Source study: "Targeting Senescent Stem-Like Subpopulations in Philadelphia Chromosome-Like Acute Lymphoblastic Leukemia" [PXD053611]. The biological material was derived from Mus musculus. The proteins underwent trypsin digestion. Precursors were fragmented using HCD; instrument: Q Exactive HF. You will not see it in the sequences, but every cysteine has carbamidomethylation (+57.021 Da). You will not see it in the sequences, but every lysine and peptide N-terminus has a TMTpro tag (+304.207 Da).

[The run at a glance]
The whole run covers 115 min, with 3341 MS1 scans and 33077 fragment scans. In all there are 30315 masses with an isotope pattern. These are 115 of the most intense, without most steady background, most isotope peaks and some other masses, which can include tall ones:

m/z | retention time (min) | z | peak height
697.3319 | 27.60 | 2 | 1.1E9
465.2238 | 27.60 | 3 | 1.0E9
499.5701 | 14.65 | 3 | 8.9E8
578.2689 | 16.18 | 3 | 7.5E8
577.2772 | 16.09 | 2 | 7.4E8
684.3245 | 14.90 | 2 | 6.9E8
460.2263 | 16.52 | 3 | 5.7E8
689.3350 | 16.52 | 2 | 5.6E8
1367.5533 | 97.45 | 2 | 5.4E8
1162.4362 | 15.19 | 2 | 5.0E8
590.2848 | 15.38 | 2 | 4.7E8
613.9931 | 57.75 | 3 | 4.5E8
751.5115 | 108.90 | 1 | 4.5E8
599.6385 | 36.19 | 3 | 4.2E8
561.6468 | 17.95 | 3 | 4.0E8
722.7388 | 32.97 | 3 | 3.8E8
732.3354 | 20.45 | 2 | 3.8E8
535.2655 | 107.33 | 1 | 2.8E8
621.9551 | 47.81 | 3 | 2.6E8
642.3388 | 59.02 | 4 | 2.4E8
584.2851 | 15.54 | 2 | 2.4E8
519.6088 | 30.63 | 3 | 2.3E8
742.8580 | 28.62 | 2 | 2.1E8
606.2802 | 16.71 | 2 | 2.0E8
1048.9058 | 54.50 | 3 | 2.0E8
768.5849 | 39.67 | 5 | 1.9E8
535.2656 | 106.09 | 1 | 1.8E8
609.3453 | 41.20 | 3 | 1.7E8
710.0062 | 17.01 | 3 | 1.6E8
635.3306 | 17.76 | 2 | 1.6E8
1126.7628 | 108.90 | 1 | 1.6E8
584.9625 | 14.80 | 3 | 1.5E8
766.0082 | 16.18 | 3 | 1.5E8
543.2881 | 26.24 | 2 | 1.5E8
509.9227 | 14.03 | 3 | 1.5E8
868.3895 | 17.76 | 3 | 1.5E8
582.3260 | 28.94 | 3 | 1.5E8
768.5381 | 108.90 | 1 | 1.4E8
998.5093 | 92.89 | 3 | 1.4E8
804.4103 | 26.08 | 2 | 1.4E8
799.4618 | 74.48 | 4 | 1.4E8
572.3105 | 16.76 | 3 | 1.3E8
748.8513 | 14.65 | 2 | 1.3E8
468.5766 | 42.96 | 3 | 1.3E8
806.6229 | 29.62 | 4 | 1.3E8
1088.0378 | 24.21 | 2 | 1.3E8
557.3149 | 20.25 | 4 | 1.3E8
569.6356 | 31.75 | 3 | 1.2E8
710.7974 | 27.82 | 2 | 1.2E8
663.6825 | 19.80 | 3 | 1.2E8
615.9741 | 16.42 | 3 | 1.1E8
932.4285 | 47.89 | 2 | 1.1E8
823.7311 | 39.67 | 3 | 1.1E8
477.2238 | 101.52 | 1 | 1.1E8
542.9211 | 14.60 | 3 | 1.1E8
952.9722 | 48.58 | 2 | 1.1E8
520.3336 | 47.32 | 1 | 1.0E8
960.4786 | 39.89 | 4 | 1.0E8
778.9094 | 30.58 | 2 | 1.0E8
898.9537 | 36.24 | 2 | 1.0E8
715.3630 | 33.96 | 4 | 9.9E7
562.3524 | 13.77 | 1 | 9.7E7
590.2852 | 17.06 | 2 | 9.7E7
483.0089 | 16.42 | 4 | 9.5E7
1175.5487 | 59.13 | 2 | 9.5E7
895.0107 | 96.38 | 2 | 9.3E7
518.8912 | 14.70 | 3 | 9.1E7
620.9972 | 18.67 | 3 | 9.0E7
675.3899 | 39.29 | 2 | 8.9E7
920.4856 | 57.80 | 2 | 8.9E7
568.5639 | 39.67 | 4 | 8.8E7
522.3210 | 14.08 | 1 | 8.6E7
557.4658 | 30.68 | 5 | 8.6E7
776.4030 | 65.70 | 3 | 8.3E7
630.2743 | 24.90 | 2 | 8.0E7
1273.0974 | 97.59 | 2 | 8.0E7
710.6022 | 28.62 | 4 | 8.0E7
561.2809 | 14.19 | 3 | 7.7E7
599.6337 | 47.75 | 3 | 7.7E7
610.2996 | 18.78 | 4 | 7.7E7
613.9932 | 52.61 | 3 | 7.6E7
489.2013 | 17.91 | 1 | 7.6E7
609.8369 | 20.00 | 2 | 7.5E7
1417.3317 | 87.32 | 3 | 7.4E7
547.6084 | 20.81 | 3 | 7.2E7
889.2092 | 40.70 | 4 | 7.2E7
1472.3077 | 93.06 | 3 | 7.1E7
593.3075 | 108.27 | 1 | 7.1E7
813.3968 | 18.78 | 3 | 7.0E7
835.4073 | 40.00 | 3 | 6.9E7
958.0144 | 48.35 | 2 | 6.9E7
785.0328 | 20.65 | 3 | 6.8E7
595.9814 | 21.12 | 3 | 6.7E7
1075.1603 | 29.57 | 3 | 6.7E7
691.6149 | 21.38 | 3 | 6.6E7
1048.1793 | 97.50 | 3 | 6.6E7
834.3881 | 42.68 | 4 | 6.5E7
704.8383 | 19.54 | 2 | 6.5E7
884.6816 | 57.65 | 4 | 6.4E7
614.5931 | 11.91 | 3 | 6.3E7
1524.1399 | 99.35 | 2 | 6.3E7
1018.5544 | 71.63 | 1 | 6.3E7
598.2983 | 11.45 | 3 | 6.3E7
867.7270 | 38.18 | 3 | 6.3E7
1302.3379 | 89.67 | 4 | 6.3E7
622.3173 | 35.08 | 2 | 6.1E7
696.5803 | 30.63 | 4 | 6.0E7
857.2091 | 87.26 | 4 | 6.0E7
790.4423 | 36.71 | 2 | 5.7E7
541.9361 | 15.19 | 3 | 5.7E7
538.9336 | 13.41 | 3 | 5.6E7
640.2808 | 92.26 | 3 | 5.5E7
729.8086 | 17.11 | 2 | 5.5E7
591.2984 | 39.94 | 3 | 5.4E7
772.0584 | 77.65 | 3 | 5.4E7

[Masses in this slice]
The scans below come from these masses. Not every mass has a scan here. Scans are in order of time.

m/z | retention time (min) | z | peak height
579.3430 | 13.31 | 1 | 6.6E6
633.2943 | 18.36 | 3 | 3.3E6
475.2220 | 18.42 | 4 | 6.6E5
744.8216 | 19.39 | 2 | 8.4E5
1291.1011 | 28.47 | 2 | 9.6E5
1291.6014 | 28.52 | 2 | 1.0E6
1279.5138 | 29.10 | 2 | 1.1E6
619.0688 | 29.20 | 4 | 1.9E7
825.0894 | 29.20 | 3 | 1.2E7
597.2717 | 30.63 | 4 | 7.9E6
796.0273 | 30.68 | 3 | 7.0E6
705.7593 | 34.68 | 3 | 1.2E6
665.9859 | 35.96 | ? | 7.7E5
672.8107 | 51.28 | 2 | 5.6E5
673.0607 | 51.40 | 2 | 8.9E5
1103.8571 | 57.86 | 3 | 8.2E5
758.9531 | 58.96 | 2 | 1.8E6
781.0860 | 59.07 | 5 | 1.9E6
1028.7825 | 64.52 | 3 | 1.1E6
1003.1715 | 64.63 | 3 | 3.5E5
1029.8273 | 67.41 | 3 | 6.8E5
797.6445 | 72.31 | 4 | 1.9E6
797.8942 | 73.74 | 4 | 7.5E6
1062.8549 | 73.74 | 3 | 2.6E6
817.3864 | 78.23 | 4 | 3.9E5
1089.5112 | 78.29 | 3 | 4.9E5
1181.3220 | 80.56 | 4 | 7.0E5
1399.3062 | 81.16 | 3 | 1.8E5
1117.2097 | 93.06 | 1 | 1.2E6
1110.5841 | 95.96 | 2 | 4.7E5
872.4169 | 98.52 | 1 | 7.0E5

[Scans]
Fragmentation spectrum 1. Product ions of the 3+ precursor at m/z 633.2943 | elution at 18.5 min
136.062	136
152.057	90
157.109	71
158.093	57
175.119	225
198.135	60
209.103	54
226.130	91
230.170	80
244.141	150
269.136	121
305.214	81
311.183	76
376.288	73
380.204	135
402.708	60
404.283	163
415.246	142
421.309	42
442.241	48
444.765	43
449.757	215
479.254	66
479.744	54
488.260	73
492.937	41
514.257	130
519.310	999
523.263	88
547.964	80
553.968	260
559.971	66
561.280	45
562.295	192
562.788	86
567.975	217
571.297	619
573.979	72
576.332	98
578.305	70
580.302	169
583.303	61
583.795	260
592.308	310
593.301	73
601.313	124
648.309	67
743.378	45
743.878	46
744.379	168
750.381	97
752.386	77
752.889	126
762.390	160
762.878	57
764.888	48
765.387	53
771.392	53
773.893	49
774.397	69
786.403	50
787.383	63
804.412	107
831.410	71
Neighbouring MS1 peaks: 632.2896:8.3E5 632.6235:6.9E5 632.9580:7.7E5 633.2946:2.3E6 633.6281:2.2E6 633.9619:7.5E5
Sequence: VDGPRS[Phospho]PSYGRS[Phospho]R
Confidence: highly likely
Next best: VDGPRS[Phospho]PS[Phospho]YGRSR (less likely)
Same sequence; the site is what is uncertain.
Peak assignments for the first candidate: y1-H2O = 157.11 | y1-NH3 = 158.09 | y1 = 175.12 | y2-H3PO4 = 244.14 | intact tag = 305.21 | int(GPR) = 311.18 | a1 = 376.29 | y7-H3PO4++ = 402.71 | b1 = 404.28 | b5++ = 415.25 | b6-H3PO4++ = 449.76 | b2 = 519.31 | int(PSYGR) = 561.28 | b3 = 576.33 | y7-H3PO4 = 804.41

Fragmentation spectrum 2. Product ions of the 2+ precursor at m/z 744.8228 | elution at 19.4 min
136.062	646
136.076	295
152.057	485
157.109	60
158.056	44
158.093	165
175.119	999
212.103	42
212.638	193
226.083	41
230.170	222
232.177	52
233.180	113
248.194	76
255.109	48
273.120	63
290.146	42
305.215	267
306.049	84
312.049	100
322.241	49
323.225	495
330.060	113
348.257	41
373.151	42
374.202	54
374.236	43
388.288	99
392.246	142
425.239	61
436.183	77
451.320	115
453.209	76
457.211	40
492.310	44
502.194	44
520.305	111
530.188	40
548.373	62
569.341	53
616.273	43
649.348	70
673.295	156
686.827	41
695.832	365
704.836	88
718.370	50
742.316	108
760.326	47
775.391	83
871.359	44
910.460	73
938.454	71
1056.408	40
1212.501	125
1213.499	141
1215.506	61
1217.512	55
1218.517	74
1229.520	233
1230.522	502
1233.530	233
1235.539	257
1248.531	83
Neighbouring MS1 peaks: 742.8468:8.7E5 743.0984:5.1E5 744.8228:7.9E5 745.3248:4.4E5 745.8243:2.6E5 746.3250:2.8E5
Sequence: SQES[Phospho]GYYDR
Confidence: almost certain
Peak assignments: Y immonium = 136.08 | y1-H2O = 157.11 | y1-NH3 = 158.09 | y1 = 175.12 | y2-NH3 = 273.12 | y2 = 290.15 | intact tag = 305.22 | b1 = 392.25 | y3-NH3 = 436.18 | y3 = 453.21 | a2 = 492.31 | b2 = 520.31 | y4 = 616.27 | b3 = 649.35 | y5 = 673.30 | precursor-H3PO4++ = 695.83 | b4-H3PO4 = 718.37 | y6-H3PO4 = 742.32 | b5-H3PO4 = 775.39 | y7-H3PO4 = 871.36 | b6-H3PO4 = 938.45

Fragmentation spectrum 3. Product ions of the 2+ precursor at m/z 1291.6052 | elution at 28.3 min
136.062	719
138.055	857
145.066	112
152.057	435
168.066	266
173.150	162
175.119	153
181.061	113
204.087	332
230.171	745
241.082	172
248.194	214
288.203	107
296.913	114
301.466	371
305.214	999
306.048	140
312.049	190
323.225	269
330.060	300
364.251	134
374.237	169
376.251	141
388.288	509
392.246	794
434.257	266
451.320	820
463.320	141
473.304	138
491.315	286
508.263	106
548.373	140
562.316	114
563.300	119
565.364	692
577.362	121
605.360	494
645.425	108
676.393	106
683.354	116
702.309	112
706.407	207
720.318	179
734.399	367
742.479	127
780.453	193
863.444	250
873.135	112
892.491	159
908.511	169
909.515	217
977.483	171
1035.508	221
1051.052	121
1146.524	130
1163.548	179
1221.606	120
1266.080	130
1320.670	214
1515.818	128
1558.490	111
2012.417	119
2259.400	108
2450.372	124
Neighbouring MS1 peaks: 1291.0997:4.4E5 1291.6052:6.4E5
Sequence: SVNEENGEVS[Phospho]EDQSQNK picked at isotope +1
Confidence: almost certain
Peak assignments: intact tag = 305.21 | a1 = 364.25 | b1 = 392.25 | y1 = 451.32 | a2 = 463.32 | b2-H2O = 473.30 | b2 = 491.32 | y2 = 565.36 | a3 = 577.36 | b3 = 605.36 | y3-NH3 = 676.39 | a4 = 706.41 | b4 = 734.40 | y4 = 780.45 | b5 = 863.44 | y5 = 908.51 | y5 isotope = 909.52 | b6 = 977.48 | b8-NH3 = 1146.52 | b8 = 1163.55 | y8-H3PO4 = 1221.61 | y9-H3PO4 = 1320.67

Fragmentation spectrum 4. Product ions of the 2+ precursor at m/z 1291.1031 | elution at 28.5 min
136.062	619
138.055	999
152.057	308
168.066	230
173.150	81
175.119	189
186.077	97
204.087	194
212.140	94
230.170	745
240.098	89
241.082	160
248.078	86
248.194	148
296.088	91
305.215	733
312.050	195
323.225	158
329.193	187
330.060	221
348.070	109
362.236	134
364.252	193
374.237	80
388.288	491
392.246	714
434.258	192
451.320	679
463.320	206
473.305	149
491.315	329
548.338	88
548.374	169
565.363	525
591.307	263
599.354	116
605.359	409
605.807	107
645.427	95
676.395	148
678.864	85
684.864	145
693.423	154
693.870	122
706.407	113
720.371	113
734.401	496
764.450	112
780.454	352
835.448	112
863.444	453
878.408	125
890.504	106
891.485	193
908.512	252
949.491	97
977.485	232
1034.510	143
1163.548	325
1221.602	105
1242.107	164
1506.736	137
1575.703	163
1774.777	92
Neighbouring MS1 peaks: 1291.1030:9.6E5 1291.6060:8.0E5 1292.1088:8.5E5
Sequence: SVNEENGEVS[Phospho]EDQSQNK
Confidence: almost certain
Peak assignments: intact tag = 305.22 | a1 = 364.25 | b1 = 392.25 | y1 = 451.32 | a2 = 463.32 | b2-H2O = 473.31 | b2 = 491.32 | y2-NH3 = 548.34 | y2 = 565.36 | b3 = 605.36 | y3-NH3 = 676.40 | y3 = 693.42 | a4 = 706.41 | b4 = 734.40 | y4 = 780.45 | a5 = 835.45 | b5 = 863.44 | y5-H2O = 890.50 | y5-NH3 = 891.49 | y5 = 908.51 | a6 = 949.49 | b6 = 977.49 | b7 = 1034.51 | b8 = 1163.55 | y8-H3PO4 = 1221.60 | precursor-H3PO4++ = 1242.11 | y11-H3PO4 = 1506.74 | b12-H3PO4 = 1575.70

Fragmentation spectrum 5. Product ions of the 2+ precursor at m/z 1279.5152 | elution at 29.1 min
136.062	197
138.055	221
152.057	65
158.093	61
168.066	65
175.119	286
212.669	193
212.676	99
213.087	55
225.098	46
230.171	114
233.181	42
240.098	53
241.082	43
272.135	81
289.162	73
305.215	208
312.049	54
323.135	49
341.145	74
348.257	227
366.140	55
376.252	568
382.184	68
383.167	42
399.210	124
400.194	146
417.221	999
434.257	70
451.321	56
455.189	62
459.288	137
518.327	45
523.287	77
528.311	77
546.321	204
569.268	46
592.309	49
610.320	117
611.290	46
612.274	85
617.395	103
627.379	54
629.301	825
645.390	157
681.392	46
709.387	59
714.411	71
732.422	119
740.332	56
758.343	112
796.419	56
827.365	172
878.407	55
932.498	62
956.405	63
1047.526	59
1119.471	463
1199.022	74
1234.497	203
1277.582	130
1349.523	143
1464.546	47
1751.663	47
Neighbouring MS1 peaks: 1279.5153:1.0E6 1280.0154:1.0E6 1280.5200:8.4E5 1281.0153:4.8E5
Sequence: AM[Oxidation]SVSAEDDDYES[Phospho]EPDQNR
Confidence: almost certain
Peak assignments: y1-NH3 = 158.09 | y1 = 175.12 | int(PD) = 213.09 | y2-NH3 = 272.14 | y2 = 289.16 | intact tag = 305.22 | int(PDQ) = 341.15 | a1 = 348.26 | b1 = 376.25 | y3-H2O = 399.21 | y3-NH3 = 400.19 | y3 = 417.22 | int(PDQN) = 455.19 | b2-CH4SO = 459.29 | b2 = 523.29 | b3-CH4SO = 546.32 | b3-H2O = 592.31 | b3 = 610.32 | y5-H2O = 611.29 | y5-NH3 = 612.27 | y5 = 629.30 | b4-CH4SO = 645.39 | a4 = 681.39 | b4 = 709.39 | b5-CH4SO = 732.42 | y6-H2O = 740.33 | y6 = 758.34 | b5 = 796.42 | y7-H3PO4 = 827.37 | b7-CH4SO = 932.50 | y8-H3PO4 = 956.41 | b8-CH4SO = 1047.53 | y9-H3PO4 = 1119.47 | y10-H3PO4 = 1234.50 | b10-CH4SO = 1277.58 | y11-H3PO4 = 1349.52 | y12-H3PO4 = 1464.55 | y15-H3PO4 = 1751.66

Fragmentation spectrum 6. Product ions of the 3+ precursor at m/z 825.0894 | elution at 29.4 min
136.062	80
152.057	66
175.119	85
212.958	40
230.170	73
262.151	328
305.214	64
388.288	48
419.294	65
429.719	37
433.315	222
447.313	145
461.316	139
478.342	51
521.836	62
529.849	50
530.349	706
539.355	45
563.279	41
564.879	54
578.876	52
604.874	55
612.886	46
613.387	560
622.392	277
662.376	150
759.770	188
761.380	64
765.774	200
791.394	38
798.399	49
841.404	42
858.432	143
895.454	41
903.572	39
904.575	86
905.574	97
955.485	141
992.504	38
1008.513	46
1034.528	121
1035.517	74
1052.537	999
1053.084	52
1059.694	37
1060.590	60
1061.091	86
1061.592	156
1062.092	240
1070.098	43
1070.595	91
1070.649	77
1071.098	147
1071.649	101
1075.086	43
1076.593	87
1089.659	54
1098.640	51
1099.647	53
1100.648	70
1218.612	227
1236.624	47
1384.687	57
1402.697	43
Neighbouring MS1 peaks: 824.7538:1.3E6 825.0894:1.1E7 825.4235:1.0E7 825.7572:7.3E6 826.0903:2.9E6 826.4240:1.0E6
Sequence: RKPS[Phospho]PS[Phospho]PPPPTATESR
Confidence: almost certain
Peak assignments: y1 = 175.12 | y2 = 262.15 | intact tag = 305.21 | y8++ = 429.72 | b2++ = 447.31 | b1 = 461.32 | b4-H3PO4++ = 530.35 | y5 = 563.28 | b5-H3PO4++ = 578.88 | b6-H3PO4++ = 662.38 | y7 = 761.38 | y8-NH3 = 841.40 | y8 = 858.43 | y9 = 955.49 | y10-H2O = 1034.53 | y10-NH3 = 1035.52 | y10 = 1052.54 | b4-H3PO4 = 1059.69 | y12-H3PO4 = 1218.61

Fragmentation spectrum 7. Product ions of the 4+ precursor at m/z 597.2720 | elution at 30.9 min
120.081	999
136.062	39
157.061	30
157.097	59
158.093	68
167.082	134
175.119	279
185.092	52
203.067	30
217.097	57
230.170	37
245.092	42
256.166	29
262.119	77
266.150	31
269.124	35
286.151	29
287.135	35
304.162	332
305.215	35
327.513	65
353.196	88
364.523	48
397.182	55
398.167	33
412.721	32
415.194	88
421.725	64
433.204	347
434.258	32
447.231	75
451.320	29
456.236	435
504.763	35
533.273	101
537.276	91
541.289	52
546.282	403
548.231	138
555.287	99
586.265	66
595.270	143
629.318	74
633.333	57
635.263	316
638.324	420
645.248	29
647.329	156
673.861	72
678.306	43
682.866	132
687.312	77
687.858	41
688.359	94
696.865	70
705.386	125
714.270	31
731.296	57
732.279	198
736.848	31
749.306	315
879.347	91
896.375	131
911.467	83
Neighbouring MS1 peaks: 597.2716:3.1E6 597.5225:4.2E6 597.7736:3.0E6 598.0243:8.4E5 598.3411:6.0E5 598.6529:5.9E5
Sequence: ERDHS[Phospho]PTPSVFNSDEER
Confidence: almost certain
Peak assignments: F immonium = 120.08 | int(PS-CO) = 157.10 | y1-NH3 = 158.09 | int(PS-H2O) = 167.08 | y1 = 175.12 | int(PS) = 185.09 | int(SD) = 203.07 | int(FN) = 262.12 | y2-H2O = 286.15 | y2-NH3 = 287.14 | y2 = 304.16 | intact tag = 305.22 | b3++ = 353.20 | b4-H2O++ = 412.72 | y3-H2O = 415.19 | b4++ = 421.73 | y3 = 433.20 | b1 = 434.26 | b5-H3PO4++ = 456.24 | b6-H3PO4++ = 504.76 | y4 = 548.23 | b7-H3PO4++ = 555.29 | b7-H2O++ = 595.27 | y5 = 635.26 | b9-H3PO4++ = 647.33 | b9-H2O++ = 687.31 | b3-NH3 = 688.36 | b10-H3PO4++ = 696.87 | b3 = 705.39 | y6-H2O = 731.30 | y6-NH3 = 732.28 | b10-H2O++ = 736.85 | y6 = 749.31 | y7-NH3 = 879.35 | y7 = 896.38 | b5-H3PO4 = 911.47

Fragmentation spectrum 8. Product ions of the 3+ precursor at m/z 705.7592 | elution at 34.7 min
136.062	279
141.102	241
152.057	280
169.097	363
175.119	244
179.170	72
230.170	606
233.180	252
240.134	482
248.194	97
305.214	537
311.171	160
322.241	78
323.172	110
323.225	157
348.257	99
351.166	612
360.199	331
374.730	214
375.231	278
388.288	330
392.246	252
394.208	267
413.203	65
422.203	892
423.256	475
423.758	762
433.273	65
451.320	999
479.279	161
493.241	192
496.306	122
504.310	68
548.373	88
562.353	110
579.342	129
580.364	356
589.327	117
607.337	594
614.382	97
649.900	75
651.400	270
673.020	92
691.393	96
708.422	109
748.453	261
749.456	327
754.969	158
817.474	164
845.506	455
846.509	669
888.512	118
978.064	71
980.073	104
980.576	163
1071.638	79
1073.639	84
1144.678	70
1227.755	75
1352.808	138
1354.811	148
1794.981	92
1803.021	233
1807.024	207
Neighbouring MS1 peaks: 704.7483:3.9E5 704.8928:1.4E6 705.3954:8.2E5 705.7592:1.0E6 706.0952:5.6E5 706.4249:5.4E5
Sequence: SSQPLASKQEK
Confidence: almost certain
Peak assignments: intact tag = 305.21 | b1 = 392.25 | y1 = 451.32 | b2 = 479.28 | y2-H2O = 562.35 | a3 = 579.34 | y2 = 580.36 | b3-H2O = 589.33 | b3 = 607.34 | y5++ = 614.38 | y6++ = 649.90 | y3-NH3 = 691.39 | y3 = 708.42 | y8++ = 754.97 | b5 = 817.47 | b6 = 888.51 | y5 = 1227.76

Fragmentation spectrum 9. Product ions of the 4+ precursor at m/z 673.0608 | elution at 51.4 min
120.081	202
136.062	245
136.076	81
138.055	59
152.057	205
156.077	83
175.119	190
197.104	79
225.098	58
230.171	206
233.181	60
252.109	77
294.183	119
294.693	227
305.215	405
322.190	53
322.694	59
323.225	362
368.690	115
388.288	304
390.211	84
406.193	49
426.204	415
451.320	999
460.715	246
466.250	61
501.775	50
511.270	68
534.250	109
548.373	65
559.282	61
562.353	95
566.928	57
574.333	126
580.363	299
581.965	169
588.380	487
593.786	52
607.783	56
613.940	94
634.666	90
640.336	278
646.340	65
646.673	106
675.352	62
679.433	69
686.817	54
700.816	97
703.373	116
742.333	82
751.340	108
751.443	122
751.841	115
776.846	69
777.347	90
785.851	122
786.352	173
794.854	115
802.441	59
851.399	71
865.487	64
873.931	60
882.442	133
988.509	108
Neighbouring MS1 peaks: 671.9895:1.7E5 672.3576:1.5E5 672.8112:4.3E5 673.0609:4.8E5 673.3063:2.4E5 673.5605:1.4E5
Sequence: CRDDS[Phospho]FFGETSHNYHK picked at isotope +1
Confidence: almost certain
Peak assignments: F immonium = 120.08 | Y immonium = 136.08 | y2++ = 294.69 | intact tag = 305.22 | b3++ = 368.69 | b4++ = 426.20 | y1 = 451.32 | b5-H3PO4++ = 460.72 | y5++ = 501.78 | b6-H3PO4++ = 534.25 | y2 = 588.38 | b7-H3PO4++ = 607.78 | b9-H3PO4++ = 700.82 | b10-H3PO4++ = 751.34 | y3 = 751.44 | b10-H3PO4++ isotope = 751.84 | b11-H3PO4++ = 794.85 | b4 = 851.40 | y4 = 865.49

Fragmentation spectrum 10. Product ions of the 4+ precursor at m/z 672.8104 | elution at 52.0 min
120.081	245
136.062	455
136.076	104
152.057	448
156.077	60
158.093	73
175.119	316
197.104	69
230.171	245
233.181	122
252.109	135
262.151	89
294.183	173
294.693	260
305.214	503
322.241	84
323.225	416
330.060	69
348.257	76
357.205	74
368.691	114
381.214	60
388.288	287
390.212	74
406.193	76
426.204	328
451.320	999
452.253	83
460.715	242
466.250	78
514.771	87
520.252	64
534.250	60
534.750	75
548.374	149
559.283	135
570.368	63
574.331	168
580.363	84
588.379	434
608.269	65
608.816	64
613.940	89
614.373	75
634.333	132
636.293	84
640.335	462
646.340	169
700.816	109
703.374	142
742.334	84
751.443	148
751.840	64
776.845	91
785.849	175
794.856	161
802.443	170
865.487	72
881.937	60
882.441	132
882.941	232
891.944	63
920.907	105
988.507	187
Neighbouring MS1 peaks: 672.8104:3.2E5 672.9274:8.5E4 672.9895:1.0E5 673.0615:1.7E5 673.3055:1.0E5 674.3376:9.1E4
Sequence: CRDDS[Phospho]FFGETSHNYHK
Confidence: almost certain
Peak assignments: F immonium = 120.08 | Y immonium = 136.08 | y2++ = 294.69 | intact tag = 305.21 | b3++ = 368.69 | b4++ = 426.20 | y1 = 451.32 | b5-H3PO4++ = 460.72 | b6-H3PO4++ = 534.25 | b6-H3PO4++ isotope = 534.75 | y2-H2O = 570.37 | y2 = 588.38 | b8-H3PO4++ = 636.29 | b9-H3PO4++ = 700.82 | y3 = 751.44 | b11-H3PO4++ = 794.86 | y4 = 865.49

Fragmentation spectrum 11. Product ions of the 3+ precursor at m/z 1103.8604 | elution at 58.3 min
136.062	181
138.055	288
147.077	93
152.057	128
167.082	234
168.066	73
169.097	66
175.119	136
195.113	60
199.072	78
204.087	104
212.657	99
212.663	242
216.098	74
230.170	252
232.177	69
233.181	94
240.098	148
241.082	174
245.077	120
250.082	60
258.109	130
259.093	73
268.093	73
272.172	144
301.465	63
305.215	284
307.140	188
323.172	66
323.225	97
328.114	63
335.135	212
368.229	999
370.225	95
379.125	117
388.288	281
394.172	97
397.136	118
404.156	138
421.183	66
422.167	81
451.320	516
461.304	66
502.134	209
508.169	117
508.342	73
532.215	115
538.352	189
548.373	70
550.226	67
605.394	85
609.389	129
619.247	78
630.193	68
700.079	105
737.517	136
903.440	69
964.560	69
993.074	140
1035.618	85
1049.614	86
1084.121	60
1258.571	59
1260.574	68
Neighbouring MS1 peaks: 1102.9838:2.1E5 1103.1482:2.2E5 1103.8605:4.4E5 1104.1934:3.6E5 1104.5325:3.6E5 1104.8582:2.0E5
Sequence: KLEKEEEEGIS[Phospho]QESS[Phospho]EEEQ
Confidence: about even
Next best: KLEKEEEEGIS[Phospho]QES[Phospho]SEEEQ (less likely); KLEKEEEEGISQES[Phospho]S[Phospho]EEEQ (less likely)
Same sequence; the site is what is uncertain.
Peak assignments for the first candidate: y1 = 147.08 | y2-H2O = 258.11 | y2-NH3 = 259.09 | intact tag = 305.22 | b1 = 737.52 | b8++ = 964.56 | b9++ = 993.07 | b10++ = 1049.61 | b11-H3PO4++ = 1084.12

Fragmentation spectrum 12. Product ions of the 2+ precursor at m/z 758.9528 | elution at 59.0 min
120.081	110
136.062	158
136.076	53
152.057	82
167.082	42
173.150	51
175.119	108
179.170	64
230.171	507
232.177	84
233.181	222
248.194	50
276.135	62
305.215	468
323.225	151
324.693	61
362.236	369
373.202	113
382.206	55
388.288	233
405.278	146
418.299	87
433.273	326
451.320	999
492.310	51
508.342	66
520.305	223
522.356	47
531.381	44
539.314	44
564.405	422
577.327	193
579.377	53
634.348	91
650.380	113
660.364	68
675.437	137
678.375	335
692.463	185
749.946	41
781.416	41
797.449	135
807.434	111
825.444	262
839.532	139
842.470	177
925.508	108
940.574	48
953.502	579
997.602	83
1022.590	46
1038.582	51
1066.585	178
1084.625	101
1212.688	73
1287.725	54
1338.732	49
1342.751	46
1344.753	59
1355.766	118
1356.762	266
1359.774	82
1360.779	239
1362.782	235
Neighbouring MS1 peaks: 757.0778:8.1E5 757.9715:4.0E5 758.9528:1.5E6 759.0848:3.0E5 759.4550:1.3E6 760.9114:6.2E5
Sequence: GASGTFQLK
Confidence: almost certain
Peak assignments: F immonium = 120.08 | int(FQ) = 276.14 | intact tag = 305.22 | b1 = 362.24 | a2 = 405.28 | b2 = 433.27 | y1 = 451.32 | a3 = 492.31 | b3 = 520.31 | y2 = 564.41 | b4 = 577.33 | a5 = 650.38 | b5-H2O = 660.36 | y3-NH3 = 675.44 | b5 = 678.38 | y3 = 692.46 | precursor-H2O++ = 749.95 | a6 = 797.45 | b6-H2O = 807.43 | b6 = 825.44 | y4 = 839.53 | a7 = 925.51 | y5 = 940.57 | b7 = 953.50 | y6 = 997.60 | b8 = 1066.59 | y7 = 1084.63

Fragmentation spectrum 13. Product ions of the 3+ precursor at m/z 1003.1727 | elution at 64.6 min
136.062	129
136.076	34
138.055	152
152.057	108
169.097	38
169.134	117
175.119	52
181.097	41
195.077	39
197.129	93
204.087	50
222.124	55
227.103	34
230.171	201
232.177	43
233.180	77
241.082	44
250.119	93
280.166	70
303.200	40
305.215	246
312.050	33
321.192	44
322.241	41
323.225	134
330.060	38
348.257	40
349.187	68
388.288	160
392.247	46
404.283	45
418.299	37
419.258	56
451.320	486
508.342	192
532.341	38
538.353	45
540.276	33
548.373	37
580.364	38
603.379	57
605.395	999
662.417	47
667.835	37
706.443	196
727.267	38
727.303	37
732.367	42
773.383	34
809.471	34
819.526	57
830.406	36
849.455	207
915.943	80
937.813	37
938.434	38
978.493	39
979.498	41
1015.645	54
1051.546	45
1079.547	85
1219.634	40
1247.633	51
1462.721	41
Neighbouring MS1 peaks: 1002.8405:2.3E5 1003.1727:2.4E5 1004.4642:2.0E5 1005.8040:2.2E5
Sequence: SRWDETPASQM[Oxidation]GGST[Phospho]PVLTPGK picked at isotope +1
Confidence: more likely than not
Next best: SRWDETPASQM[Oxidation]GGS[Phospho]TPVLTPGK picked at isotope +1 (less likely)
Same sequence; the site is what is uncertain.
Peak assignments for the first candidate: int(PA) = 169.10 | int(PV-CO) = 169.13 | int(PV) = 197.13 | y3++ = 303.20 | intact tag = 305.22 | b1 = 392.25 | y1 = 451.32 | y2 = 508.34 | b6++ = 540.28 | y3 = 605.40 | b9++ = 667.84 | y4 = 706.44 | y5 = 819.53 | b4 = 849.46 | b5 = 978.49 | b5 isotope = 979.50 | y7 = 1015.65 | a6 = 1051.55 | b6 = 1079.55 | a8 = 1219.63 | b8 = 1247.63 | b10 = 1462.72

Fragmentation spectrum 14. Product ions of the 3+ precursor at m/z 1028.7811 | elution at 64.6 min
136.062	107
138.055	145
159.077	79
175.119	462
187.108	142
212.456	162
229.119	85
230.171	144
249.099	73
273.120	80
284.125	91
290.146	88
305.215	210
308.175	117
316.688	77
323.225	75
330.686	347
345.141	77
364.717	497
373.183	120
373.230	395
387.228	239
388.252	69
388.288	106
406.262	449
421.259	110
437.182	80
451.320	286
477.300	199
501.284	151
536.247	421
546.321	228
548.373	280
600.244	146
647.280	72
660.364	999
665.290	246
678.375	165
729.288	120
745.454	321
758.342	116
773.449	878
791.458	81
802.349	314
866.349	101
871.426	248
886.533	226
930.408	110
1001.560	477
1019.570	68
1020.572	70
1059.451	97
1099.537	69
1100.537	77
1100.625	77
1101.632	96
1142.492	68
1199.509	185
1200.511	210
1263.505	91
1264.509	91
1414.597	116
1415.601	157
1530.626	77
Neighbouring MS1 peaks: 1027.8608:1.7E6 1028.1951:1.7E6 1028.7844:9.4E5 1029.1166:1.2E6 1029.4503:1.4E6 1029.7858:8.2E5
Sequence: TAS[Phospho]NIIDVSAADSQGM[Oxidation]EQHEYM[Oxidation]DR
Confidence: almost certain
Peak assignments: int(SA) = 159.08 | y1 = 175.12 | int(VS) = 187.11 | int(ID) = 229.12 | y2-NH3 = 273.12 | y2 = 290.15 | intact tag = 305.22 | int(SAAD) = 345.14 | y3-CH4SO = 373.18 | b1 = 406.26 | y3 = 437.18 | b2 = 477.30 | y4-CH4SO = 536.25 | b3-H3PO4 = 546.32 | y4 = 600.24 | b4-H3PO4 = 660.36 | y5-CH4SO = 665.29 | y5 = 729.29 | b4 = 758.34 | b5-H3PO4 = 773.45 | y6-CH4SO = 802.35 | y6 = 866.35 | b5 = 871.43 | b6-H3PO4 = 886.53 | y7-CH4SO = 930.41 | b7-H3PO4 = 1001.56 | y8-CH4SO = 1059.45 | b7 = 1099.54 | b7 isotope = 1100.54 | b8-H3PO4 = 1100.63 | b8-H3PO4 isotope = 1101.63 | y10-CH4SO = 1263.51 | y10-CH4SO isotope = 1264.51

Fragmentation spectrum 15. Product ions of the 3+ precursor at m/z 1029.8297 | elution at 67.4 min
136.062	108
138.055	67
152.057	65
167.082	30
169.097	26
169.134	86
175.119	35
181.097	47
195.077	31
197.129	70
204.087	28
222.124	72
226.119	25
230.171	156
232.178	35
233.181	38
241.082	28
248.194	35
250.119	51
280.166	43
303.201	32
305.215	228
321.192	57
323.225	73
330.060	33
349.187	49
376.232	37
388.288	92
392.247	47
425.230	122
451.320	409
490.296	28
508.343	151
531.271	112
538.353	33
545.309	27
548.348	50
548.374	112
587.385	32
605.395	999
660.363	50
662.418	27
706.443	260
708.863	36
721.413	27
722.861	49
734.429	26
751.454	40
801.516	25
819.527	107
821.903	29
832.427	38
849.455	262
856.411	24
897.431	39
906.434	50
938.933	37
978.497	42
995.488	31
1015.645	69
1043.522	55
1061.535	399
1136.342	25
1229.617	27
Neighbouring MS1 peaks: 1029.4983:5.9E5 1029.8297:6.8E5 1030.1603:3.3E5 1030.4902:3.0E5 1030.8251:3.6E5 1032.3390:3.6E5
Sequence: SRWDET[Phospho]PASQM[Oxidation]GGST[Phospho]PVLTPGK picked at isotope +1
Confidence: more likely than not
Next best: SRWDET[Phospho]PASQM[Oxidation]GGS[Phospho]TPVLTPGK picked at isotope +1 (less likely)
Same sequence; the site is what is uncertain.
Peak assignments for the first candidate: int(PA) = 169.10 | int(PV-CO) = 169.13 | int(PV) = 197.13 | y3++ = 303.20 | intact tag = 305.22 | b1 = 392.25 | b4++ = 425.23 | y1 = 451.32 | y2 = 508.34 | b6-H3PO4++ = 531.27 | b2 = 548.35 | y3-H2O = 587.39 | y3 = 605.40 | y4 = 706.44 | b10-H3PO4++ = 722.86 | b3 = 734.43 | y5-H2O = 801.52 | y5 = 819.53 | b4-NH3 = 832.43 | b4 = 849.46 | b5 = 978.50 | y7 = 1015.65 | b6-H3PO4 = 1061.54 | b8-H3PO4 = 1229.62

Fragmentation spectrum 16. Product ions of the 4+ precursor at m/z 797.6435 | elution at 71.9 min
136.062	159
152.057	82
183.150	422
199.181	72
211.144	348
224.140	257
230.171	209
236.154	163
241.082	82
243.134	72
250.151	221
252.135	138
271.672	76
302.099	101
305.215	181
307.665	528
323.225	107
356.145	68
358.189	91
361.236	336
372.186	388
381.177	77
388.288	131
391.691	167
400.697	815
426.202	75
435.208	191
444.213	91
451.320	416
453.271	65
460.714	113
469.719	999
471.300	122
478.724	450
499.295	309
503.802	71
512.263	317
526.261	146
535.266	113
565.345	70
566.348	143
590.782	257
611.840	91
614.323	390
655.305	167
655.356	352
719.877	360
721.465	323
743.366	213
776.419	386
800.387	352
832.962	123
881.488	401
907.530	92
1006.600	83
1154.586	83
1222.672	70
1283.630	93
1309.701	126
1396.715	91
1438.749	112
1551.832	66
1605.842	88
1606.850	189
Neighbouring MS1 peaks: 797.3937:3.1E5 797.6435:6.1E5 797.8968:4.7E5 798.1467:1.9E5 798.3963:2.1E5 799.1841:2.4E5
Sequence: GHDEGSS[Phospho]LEEPLIESSEVADNRK picked at isotope +1
Confidence: about even
Next best: GHDEGS[Phospho]SLEEPLIESSEVADNRK picked at isotope +1 (less likely)
Same sequence; the site is what is uncertain.
Peak assignments for the first candidate: int(PL-CO) = 183.15 | int(PL) = 211.14 | int(LE) = 243.13 | b2++ = 250.15 | int(DEG) = 302.10 | intact tag = 305.22 | b3++ = 307.67 | int(EEP) = 356.15 | y3++ = 361.24 | b4++ = 372.19 | b5-H2O++ = 391.69 | b5++ = 400.70 | b6-H2O++ = 435.21 | b6++ = 444.21 | y1 = 451.32 | int(EPLI) = 453.27 | a2 = 471.30 | b7-H3PO4++ = 478.72 | b2 = 499.30 | y6++ = 503.80 | b8-H3PO4++ = 535.27 | y8++ = 611.84 | b3 = 614.32 | y9++ = 655.36 | y10++ = 719.88 | y3 = 721.47 | b4 = 743.37 | y11++ = 776.42 | b5 = 800.39 | y12++ = 832.96 | y13++ = 881.49 | y5 = 907.53 | y6 = 1006.60 | y8 = 1222.67 | y9 = 1309.70 | y10 = 1438.75 | y11 = 1551.83

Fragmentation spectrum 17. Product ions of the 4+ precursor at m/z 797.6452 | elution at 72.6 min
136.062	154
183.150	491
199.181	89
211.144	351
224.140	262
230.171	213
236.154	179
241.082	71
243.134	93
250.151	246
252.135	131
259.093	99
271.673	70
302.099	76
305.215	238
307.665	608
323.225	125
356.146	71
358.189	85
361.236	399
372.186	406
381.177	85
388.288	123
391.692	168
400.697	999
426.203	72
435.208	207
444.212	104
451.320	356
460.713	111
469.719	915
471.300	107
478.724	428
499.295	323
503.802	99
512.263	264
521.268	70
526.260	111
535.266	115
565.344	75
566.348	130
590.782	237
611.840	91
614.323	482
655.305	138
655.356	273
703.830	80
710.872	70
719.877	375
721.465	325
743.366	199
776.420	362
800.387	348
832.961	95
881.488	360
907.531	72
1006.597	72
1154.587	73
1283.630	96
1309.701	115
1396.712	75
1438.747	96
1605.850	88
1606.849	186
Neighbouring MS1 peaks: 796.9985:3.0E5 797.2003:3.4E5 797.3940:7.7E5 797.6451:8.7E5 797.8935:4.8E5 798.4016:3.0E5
Sequence: GHDEGS[Phospho]SLEEPLIESSEVADNRK picked at isotope +1
Confidence: about even
Next best: GHDEGSS[Phospho]LEEPLIESSEVADNRK picked at isotope +1 (about even)
Same sequence; the site is what is uncertain.
Peak assignments for the first candidate: int(PL-CO) = 183.15 | int(PL) = 211.14 | int(EE-H2O) = 241.08 | int(LE) = 243.13 | b2++ = 250.15 | int(EE) = 259.09 | int(DEG) = 302.10 | intact tag = 305.22 | b3++ = 307.67 | int(EEP) = 356.15 | y3++ = 361.24 | b4++ = 372.19 | b5-H2O++ = 391.69 | b5++ = 400.70 | b6-H3PO4++ = 435.21 | y1 = 451.32 | a2 = 471.30 | b7-H3PO4++ = 478.72 | b2 = 499.30 | y6++ = 503.80 | b8-H3PO4++ = 535.27 | y8++ = 611.84 | b3 = 614.32 | y9++ = 655.36 | y10-H2O++ = 710.87 | y10++ = 719.88 | y3 = 721.47 | b4 = 743.37 | y11++ = 776.42 | b5 = 800.39 | y12++ = 832.96 | y13++ = 881.49 | y5 = 907.53 | y6 = 1006.60 | y9 = 1309.70 | y10 = 1438.75

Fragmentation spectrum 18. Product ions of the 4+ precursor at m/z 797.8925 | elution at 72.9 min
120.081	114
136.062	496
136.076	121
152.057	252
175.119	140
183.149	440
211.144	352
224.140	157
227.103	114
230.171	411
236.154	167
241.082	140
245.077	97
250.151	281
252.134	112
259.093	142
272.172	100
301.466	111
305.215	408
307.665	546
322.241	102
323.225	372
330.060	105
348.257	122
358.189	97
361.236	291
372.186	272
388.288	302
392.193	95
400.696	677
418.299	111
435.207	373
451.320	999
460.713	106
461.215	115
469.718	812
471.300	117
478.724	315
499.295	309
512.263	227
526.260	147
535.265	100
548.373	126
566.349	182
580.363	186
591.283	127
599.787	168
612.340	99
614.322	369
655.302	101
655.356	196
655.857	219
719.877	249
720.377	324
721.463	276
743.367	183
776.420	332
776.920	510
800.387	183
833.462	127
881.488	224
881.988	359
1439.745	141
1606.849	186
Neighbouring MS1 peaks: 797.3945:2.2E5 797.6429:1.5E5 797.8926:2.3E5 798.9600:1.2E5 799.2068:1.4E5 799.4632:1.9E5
Sequence: GHDEGS[Phospho]SLEEPLIESSEVADNRK picked at isotope +2
Confidence: highly likely
Next best: GHDEGSS[Phospho]LEEPLIESSEVADNRK picked at isotope +2 (less likely)
Same sequence; the site is what is uncertain.
Peak assignments for the first candidate: int(PL-CO) = 183.15 | int(PL) = 211.14 | int(EP) = 227.10 | int(EE-H2O) = 241.08 | int(DE) = 245.08 | b2++ = 250.15 | int(EE) = 259.09 | intact tag = 305.22 | b3++ = 307.67 | y3++ = 361.24 | b4++ = 372.19 | b5++ = 400.70 | b6-H3PO4++ = 435.21 | y1 = 451.32 | a2 = 471.30 | b7-H3PO4++ = 478.72 | b2 = 499.30 | b8-H3PO4++ = 535.27 | b9-H3PO4++ = 599.79 | b3 = 614.32 | y9++ = 655.36 | y9++ isotope = 655.86 | y10++ = 719.88 | y10++ isotope = 720.38 | y3 = 721.46 | b4 = 743.37 | y11++ = 776.42 | y11++ isotope = 776.92 | b5 = 800.39 | y13++ = 881.49 | y13++ isotope = 881.99

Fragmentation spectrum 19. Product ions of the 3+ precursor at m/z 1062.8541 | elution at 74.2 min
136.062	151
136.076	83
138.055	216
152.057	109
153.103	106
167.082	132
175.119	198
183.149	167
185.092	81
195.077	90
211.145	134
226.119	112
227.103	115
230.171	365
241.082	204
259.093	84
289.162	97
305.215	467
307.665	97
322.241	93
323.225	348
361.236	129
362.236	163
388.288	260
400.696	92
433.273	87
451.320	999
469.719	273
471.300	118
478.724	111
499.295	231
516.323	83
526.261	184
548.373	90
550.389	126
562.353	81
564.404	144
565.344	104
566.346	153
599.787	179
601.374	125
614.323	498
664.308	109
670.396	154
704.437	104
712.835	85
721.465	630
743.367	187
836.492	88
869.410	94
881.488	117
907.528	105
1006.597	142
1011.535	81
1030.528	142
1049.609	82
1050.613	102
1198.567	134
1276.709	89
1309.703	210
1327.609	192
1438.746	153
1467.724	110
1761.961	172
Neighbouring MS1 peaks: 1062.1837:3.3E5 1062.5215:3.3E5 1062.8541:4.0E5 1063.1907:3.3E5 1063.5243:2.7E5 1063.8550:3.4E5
Sequence: GHDEGS[Phospho]SLEEPLIESSEVADNRK
Confidence: about even
Next best: GHDEGSS[Phospho]LEEPLIESSEVADNRK (about even)
Same sequence; the site is what is uncertain.
Peak assignments for the first candidate: int(PL-CO) = 183.15 | int(PL) = 211.15 | int(EP) = 227.10 | int(EE-H2O) = 241.08 | int(EE) = 259.09 | intact tag = 305.22 | b3++ = 307.67 | y3++ = 361.24 | b1 = 362.24 | b5++ = 400.70 | y1 = 451.32 | a2 = 471.30 | b7-H3PO4++ = 478.72 | b2 = 499.30 | b9-H3PO4++ = 599.79 | b3 = 614.32 | b10-H3PO4++ = 664.31 | y3-NH3 = 704.44 | b11-H3PO4++ = 712.84 | y3 = 721.47 | b4 = 743.37 | y4 = 836.49 | b6-H3PO4 = 869.41 | y13++ = 881.49 | y5 = 907.53 | y6 = 1006.60 | b9-H3PO4 = 1198.57 | y9 = 1309.70 | b10-H3PO4 = 1327.61 | y10 = 1438.75 | y13 = 1761.96

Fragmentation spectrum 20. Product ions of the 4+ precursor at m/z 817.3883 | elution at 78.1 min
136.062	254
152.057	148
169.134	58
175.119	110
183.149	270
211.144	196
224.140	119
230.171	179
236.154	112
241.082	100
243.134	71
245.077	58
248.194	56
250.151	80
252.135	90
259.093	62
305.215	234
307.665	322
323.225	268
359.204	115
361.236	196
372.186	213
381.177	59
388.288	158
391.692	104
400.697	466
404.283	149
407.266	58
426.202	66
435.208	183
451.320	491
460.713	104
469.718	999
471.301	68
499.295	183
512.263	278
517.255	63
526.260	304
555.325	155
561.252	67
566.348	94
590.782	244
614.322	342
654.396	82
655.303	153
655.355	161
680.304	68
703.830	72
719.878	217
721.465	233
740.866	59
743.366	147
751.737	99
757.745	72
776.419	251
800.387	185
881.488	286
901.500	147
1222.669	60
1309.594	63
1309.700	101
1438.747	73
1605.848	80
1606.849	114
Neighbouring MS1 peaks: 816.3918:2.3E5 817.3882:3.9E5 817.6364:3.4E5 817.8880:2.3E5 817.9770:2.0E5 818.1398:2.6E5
Sequence: GHDEGS[Phospho]S[Phospho]LEEPLIESSEVADNRK
Confidence: almost certain
Peak assignments: int(PL-CO) = 183.15 | int(PL) = 211.14 | int(EE-H2O) = 241.08 | int(LE) = 243.13 | int(DE) = 245.08 | b2++ = 250.15 | int(EE) = 259.09 | intact tag = 305.22 | b3++ = 307.67 | y3++ = 361.24 | b4++ = 372.19 | b5-H2O++ = 391.69 | b5++ = 400.70 | b6-H3PO4++ = 435.21 | y1 = 451.32 | a2 = 471.30 | b2 = 499.30 | b3 = 614.32 | y9++ = 655.36 | y10++ = 719.88 | y3 = 721.47 | b4 = 743.37 | y11++ = 776.42 | b5 = 800.39 | y13++ = 881.49 | y8 = 1222.67 | y9 = 1309.70 | y10 = 1438.75

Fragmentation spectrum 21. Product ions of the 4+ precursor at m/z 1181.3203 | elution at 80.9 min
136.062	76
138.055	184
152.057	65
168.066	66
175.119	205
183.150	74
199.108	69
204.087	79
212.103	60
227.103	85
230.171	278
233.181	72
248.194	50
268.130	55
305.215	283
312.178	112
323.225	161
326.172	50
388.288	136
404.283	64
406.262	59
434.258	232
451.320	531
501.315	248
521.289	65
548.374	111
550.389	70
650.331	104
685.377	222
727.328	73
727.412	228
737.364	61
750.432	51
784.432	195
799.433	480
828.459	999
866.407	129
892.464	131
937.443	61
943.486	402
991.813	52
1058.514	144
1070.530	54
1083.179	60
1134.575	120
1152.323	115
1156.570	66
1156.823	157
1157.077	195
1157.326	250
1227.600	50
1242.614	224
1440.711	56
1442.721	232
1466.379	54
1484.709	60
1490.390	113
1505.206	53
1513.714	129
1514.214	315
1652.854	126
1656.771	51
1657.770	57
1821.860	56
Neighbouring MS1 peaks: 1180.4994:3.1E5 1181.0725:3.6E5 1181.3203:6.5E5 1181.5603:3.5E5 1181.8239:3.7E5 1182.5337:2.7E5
Sequence: ESESEAKLDGETAS[Phospho]DSESRAETAPLPTSVDDTPEVLNR picked at isotope +1
Confidence: about even
Next best: ESESEAKLDGET[Phospho]ASDSESRAETAPLPTSVDDTPEVLNR picked at isotope +1 (about even)
Same sequence; the site is what is uncertain.
Peak assignments for the first candidate: y1 = 175.12 | int(PT) = 199.11 | int(PE) = 227.10 | intact tag = 305.22 | int(PEV) = 326.17 | a1 = 406.26 | b1 = 434.26 | y4 = 501.32 | b2 = 521.29 | b3 = 650.33 | b7++ = 685.38 | y6 = 727.41 | b4 = 737.36 | b9++ = 799.43 | y7 = 828.46 | b5 = 866.41 | b11++ = 892.46 | b6 = 937.44 | y8 = 943.49 | y9 = 1058.51 | b15-H3PO4++ = 1070.53 | y21++ = 1134.58 | precursor-H3PO4++++ = 1156.57 | precursor-H3PO4++++ isotope = 1156.82 | precursor-H3PO4++++ 2nd isotope = 1157.08 | precursor-H3PO4++++ 3rd isotope = 1157.33 | y23++ = 1242.61 | y13 = 1442.72 | y29-H3PO4++ = 1513.71 | y29-H3PO4++ isotope = 1514.21 | y15 = 1652.85

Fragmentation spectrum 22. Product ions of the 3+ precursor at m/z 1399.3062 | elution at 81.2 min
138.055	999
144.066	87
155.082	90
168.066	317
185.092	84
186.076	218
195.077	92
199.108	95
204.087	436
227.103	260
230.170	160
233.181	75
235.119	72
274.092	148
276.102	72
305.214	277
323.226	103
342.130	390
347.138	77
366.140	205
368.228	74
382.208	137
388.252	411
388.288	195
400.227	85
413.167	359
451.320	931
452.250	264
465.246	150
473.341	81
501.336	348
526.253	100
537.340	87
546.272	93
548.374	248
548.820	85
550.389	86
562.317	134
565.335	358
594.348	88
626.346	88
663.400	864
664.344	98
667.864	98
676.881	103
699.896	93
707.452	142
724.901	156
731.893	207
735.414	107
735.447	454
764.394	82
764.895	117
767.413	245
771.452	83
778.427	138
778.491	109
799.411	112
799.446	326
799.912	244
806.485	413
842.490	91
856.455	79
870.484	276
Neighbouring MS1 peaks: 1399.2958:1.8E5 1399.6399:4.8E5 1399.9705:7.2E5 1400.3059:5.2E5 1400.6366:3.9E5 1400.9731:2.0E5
Sequence: M[Oxidation]LPHAPGVQMQAIPEDAIPEES[Phospho]GDEDEEDPDK picked at isotope +2
Confidence: about even
Next best: M[Oxidation]LPHAPGVQMQ[Deamidated]AIPEDAIPEES[Phospho]GDEDEEDPDK picked at isotope +1 (less likely)
Either deamidation, or the instrument picked a heavier isotope.
Peak assignments for the first candidate: intact tag = 305.21 | int(PED) = 342.13 | int(PGVQ) = 382.21 | b4++ = 400.23 | int(PEDA) = 413.17 | y1 = 451.32 | b1 = 452.25 | b2-CH4SO = 501.34 | int(PEDAI) = 526.25 | a2 = 537.34 | b8++ = 562.32 | b2 = 565.34 | b9++ = 626.35 | y3 = 663.40 | b4-CH4SO = 735.45 | a4 = 771.45 | y4 = 778.43 | b4 = 799.45 | b5-CH4SO = 806.49 | a5 = 842.49 | b5 = 870.48

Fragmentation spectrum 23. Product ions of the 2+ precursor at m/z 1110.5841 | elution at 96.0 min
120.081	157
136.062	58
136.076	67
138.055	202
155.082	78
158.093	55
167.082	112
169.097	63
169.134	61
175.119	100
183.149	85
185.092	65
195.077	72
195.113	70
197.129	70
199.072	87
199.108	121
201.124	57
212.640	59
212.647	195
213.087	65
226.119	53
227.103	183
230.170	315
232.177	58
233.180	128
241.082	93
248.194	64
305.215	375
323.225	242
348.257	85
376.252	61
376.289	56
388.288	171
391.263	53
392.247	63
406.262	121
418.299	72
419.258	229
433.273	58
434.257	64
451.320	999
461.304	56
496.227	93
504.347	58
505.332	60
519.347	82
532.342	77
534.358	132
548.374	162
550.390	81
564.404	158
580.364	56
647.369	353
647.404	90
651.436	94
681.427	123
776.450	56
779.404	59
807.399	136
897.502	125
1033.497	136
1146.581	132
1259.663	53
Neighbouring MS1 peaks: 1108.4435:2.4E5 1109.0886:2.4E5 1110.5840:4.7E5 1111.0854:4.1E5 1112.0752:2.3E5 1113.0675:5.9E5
Sequence: NLDCPELISEFM[Oxidation]K
Confidence: almost certain
Peak assignments: F immonium = 120.08 | intact tag = 305.22 | a1 = 391.26 | b1 = 419.26 | y1 = 451.32 | a2 = 504.35 | b2 = 532.34 | y2-CH4SO = 534.36 | b3 = 647.37 | y3-CH4SO = 681.43 | a4 = 779.40 | b4 = 807.40 | y5-CH4SO = 897.50 | b6 = 1033.50 | b7 = 1146.58 | b8 = 1259.66

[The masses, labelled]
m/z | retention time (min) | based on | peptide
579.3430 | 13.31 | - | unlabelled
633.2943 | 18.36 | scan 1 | VDGPRS[Phospho]PSYGRS[Phospho]R (site uncertain)
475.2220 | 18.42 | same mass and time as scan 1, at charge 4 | VDGPRS[Phospho]PSYGRS[Phospho]R (site uncertain)
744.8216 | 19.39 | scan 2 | SQES[Phospho]GYYDR
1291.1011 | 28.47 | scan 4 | SVNEENGEVS[Phospho]EDQSQNK
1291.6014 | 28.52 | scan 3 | SVNEENGEVS[Phospho]EDQSQNK picked at isotope +1
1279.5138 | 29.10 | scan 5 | AM[Oxidation]SVSAEDDDYES[Phospho]EPDQNR
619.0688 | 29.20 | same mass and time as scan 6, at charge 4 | RKPS[Phospho]PS[Phospho]PPPPTATESR
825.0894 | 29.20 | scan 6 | RKPS[Phospho]PS[Phospho]PPPPTATESR
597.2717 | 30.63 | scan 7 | ERDHS[Phospho]PTPSVFNSDEER
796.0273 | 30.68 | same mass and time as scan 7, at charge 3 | ERDHS[Phospho]PTPSVFNSDEER
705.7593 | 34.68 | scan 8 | SSQPLASKQEK
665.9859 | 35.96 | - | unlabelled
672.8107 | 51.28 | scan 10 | CRDDS[Phospho]FFGETSHNYHK
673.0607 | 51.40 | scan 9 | CRDDS[Phospho]FFGETSHNYHK picked at isotope +1
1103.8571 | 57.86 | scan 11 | KLEKEEEEGIS[Phospho]QESS[Phospho]EEEQ (site uncertain)
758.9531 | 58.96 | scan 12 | GASGTFQLK
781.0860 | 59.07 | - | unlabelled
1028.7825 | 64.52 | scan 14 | TAS[Phospho]NIIDVSAADSQGM[Oxidation]EQHEYM[Oxidation]DR
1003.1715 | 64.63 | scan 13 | SRWDETPASQM[Oxidation]GGST[Phospho]PVLTPGK picked at isotope +1 (site uncertain)
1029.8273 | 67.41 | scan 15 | SRWDET[Phospho]PASQM[Oxidation]GGST[Phospho]PVLTPGK picked at isotope +1 (site uncertain)
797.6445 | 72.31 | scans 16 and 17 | GHDEGSS[Phospho]LEEPLIESSEVADNRK picked at isotope +1 (site uncertain)
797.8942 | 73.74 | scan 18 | GHDEGS[Phospho]SLEEPLIESSEVADNRK picked at isotope +2 (site uncertain)
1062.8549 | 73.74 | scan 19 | GHDEGS[Phospho]SLEEPLIESSEVADNRK (site uncertain)
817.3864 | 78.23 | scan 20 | GHDEGS[Phospho]S[Phospho]LEEPLIESSEVADNRK
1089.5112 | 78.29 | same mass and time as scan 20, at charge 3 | GHDEGS[Phospho]S[Phospho]LEEPLIESSEVADNRK
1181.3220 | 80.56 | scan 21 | ESESEAKLDGETAS[Phospho]DSESRAETAPLPTSVDDTPEVLNR picked at isotope +1 (site uncertain)
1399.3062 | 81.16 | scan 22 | M[Oxidation]LPHAPGVQMQAIPEDAIPEES[Phospho]GDEDEEDPDK picked at isotope +2 (uncertain)
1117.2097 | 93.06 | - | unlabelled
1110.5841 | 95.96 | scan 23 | NLDCPELISEFM[Oxidation]K
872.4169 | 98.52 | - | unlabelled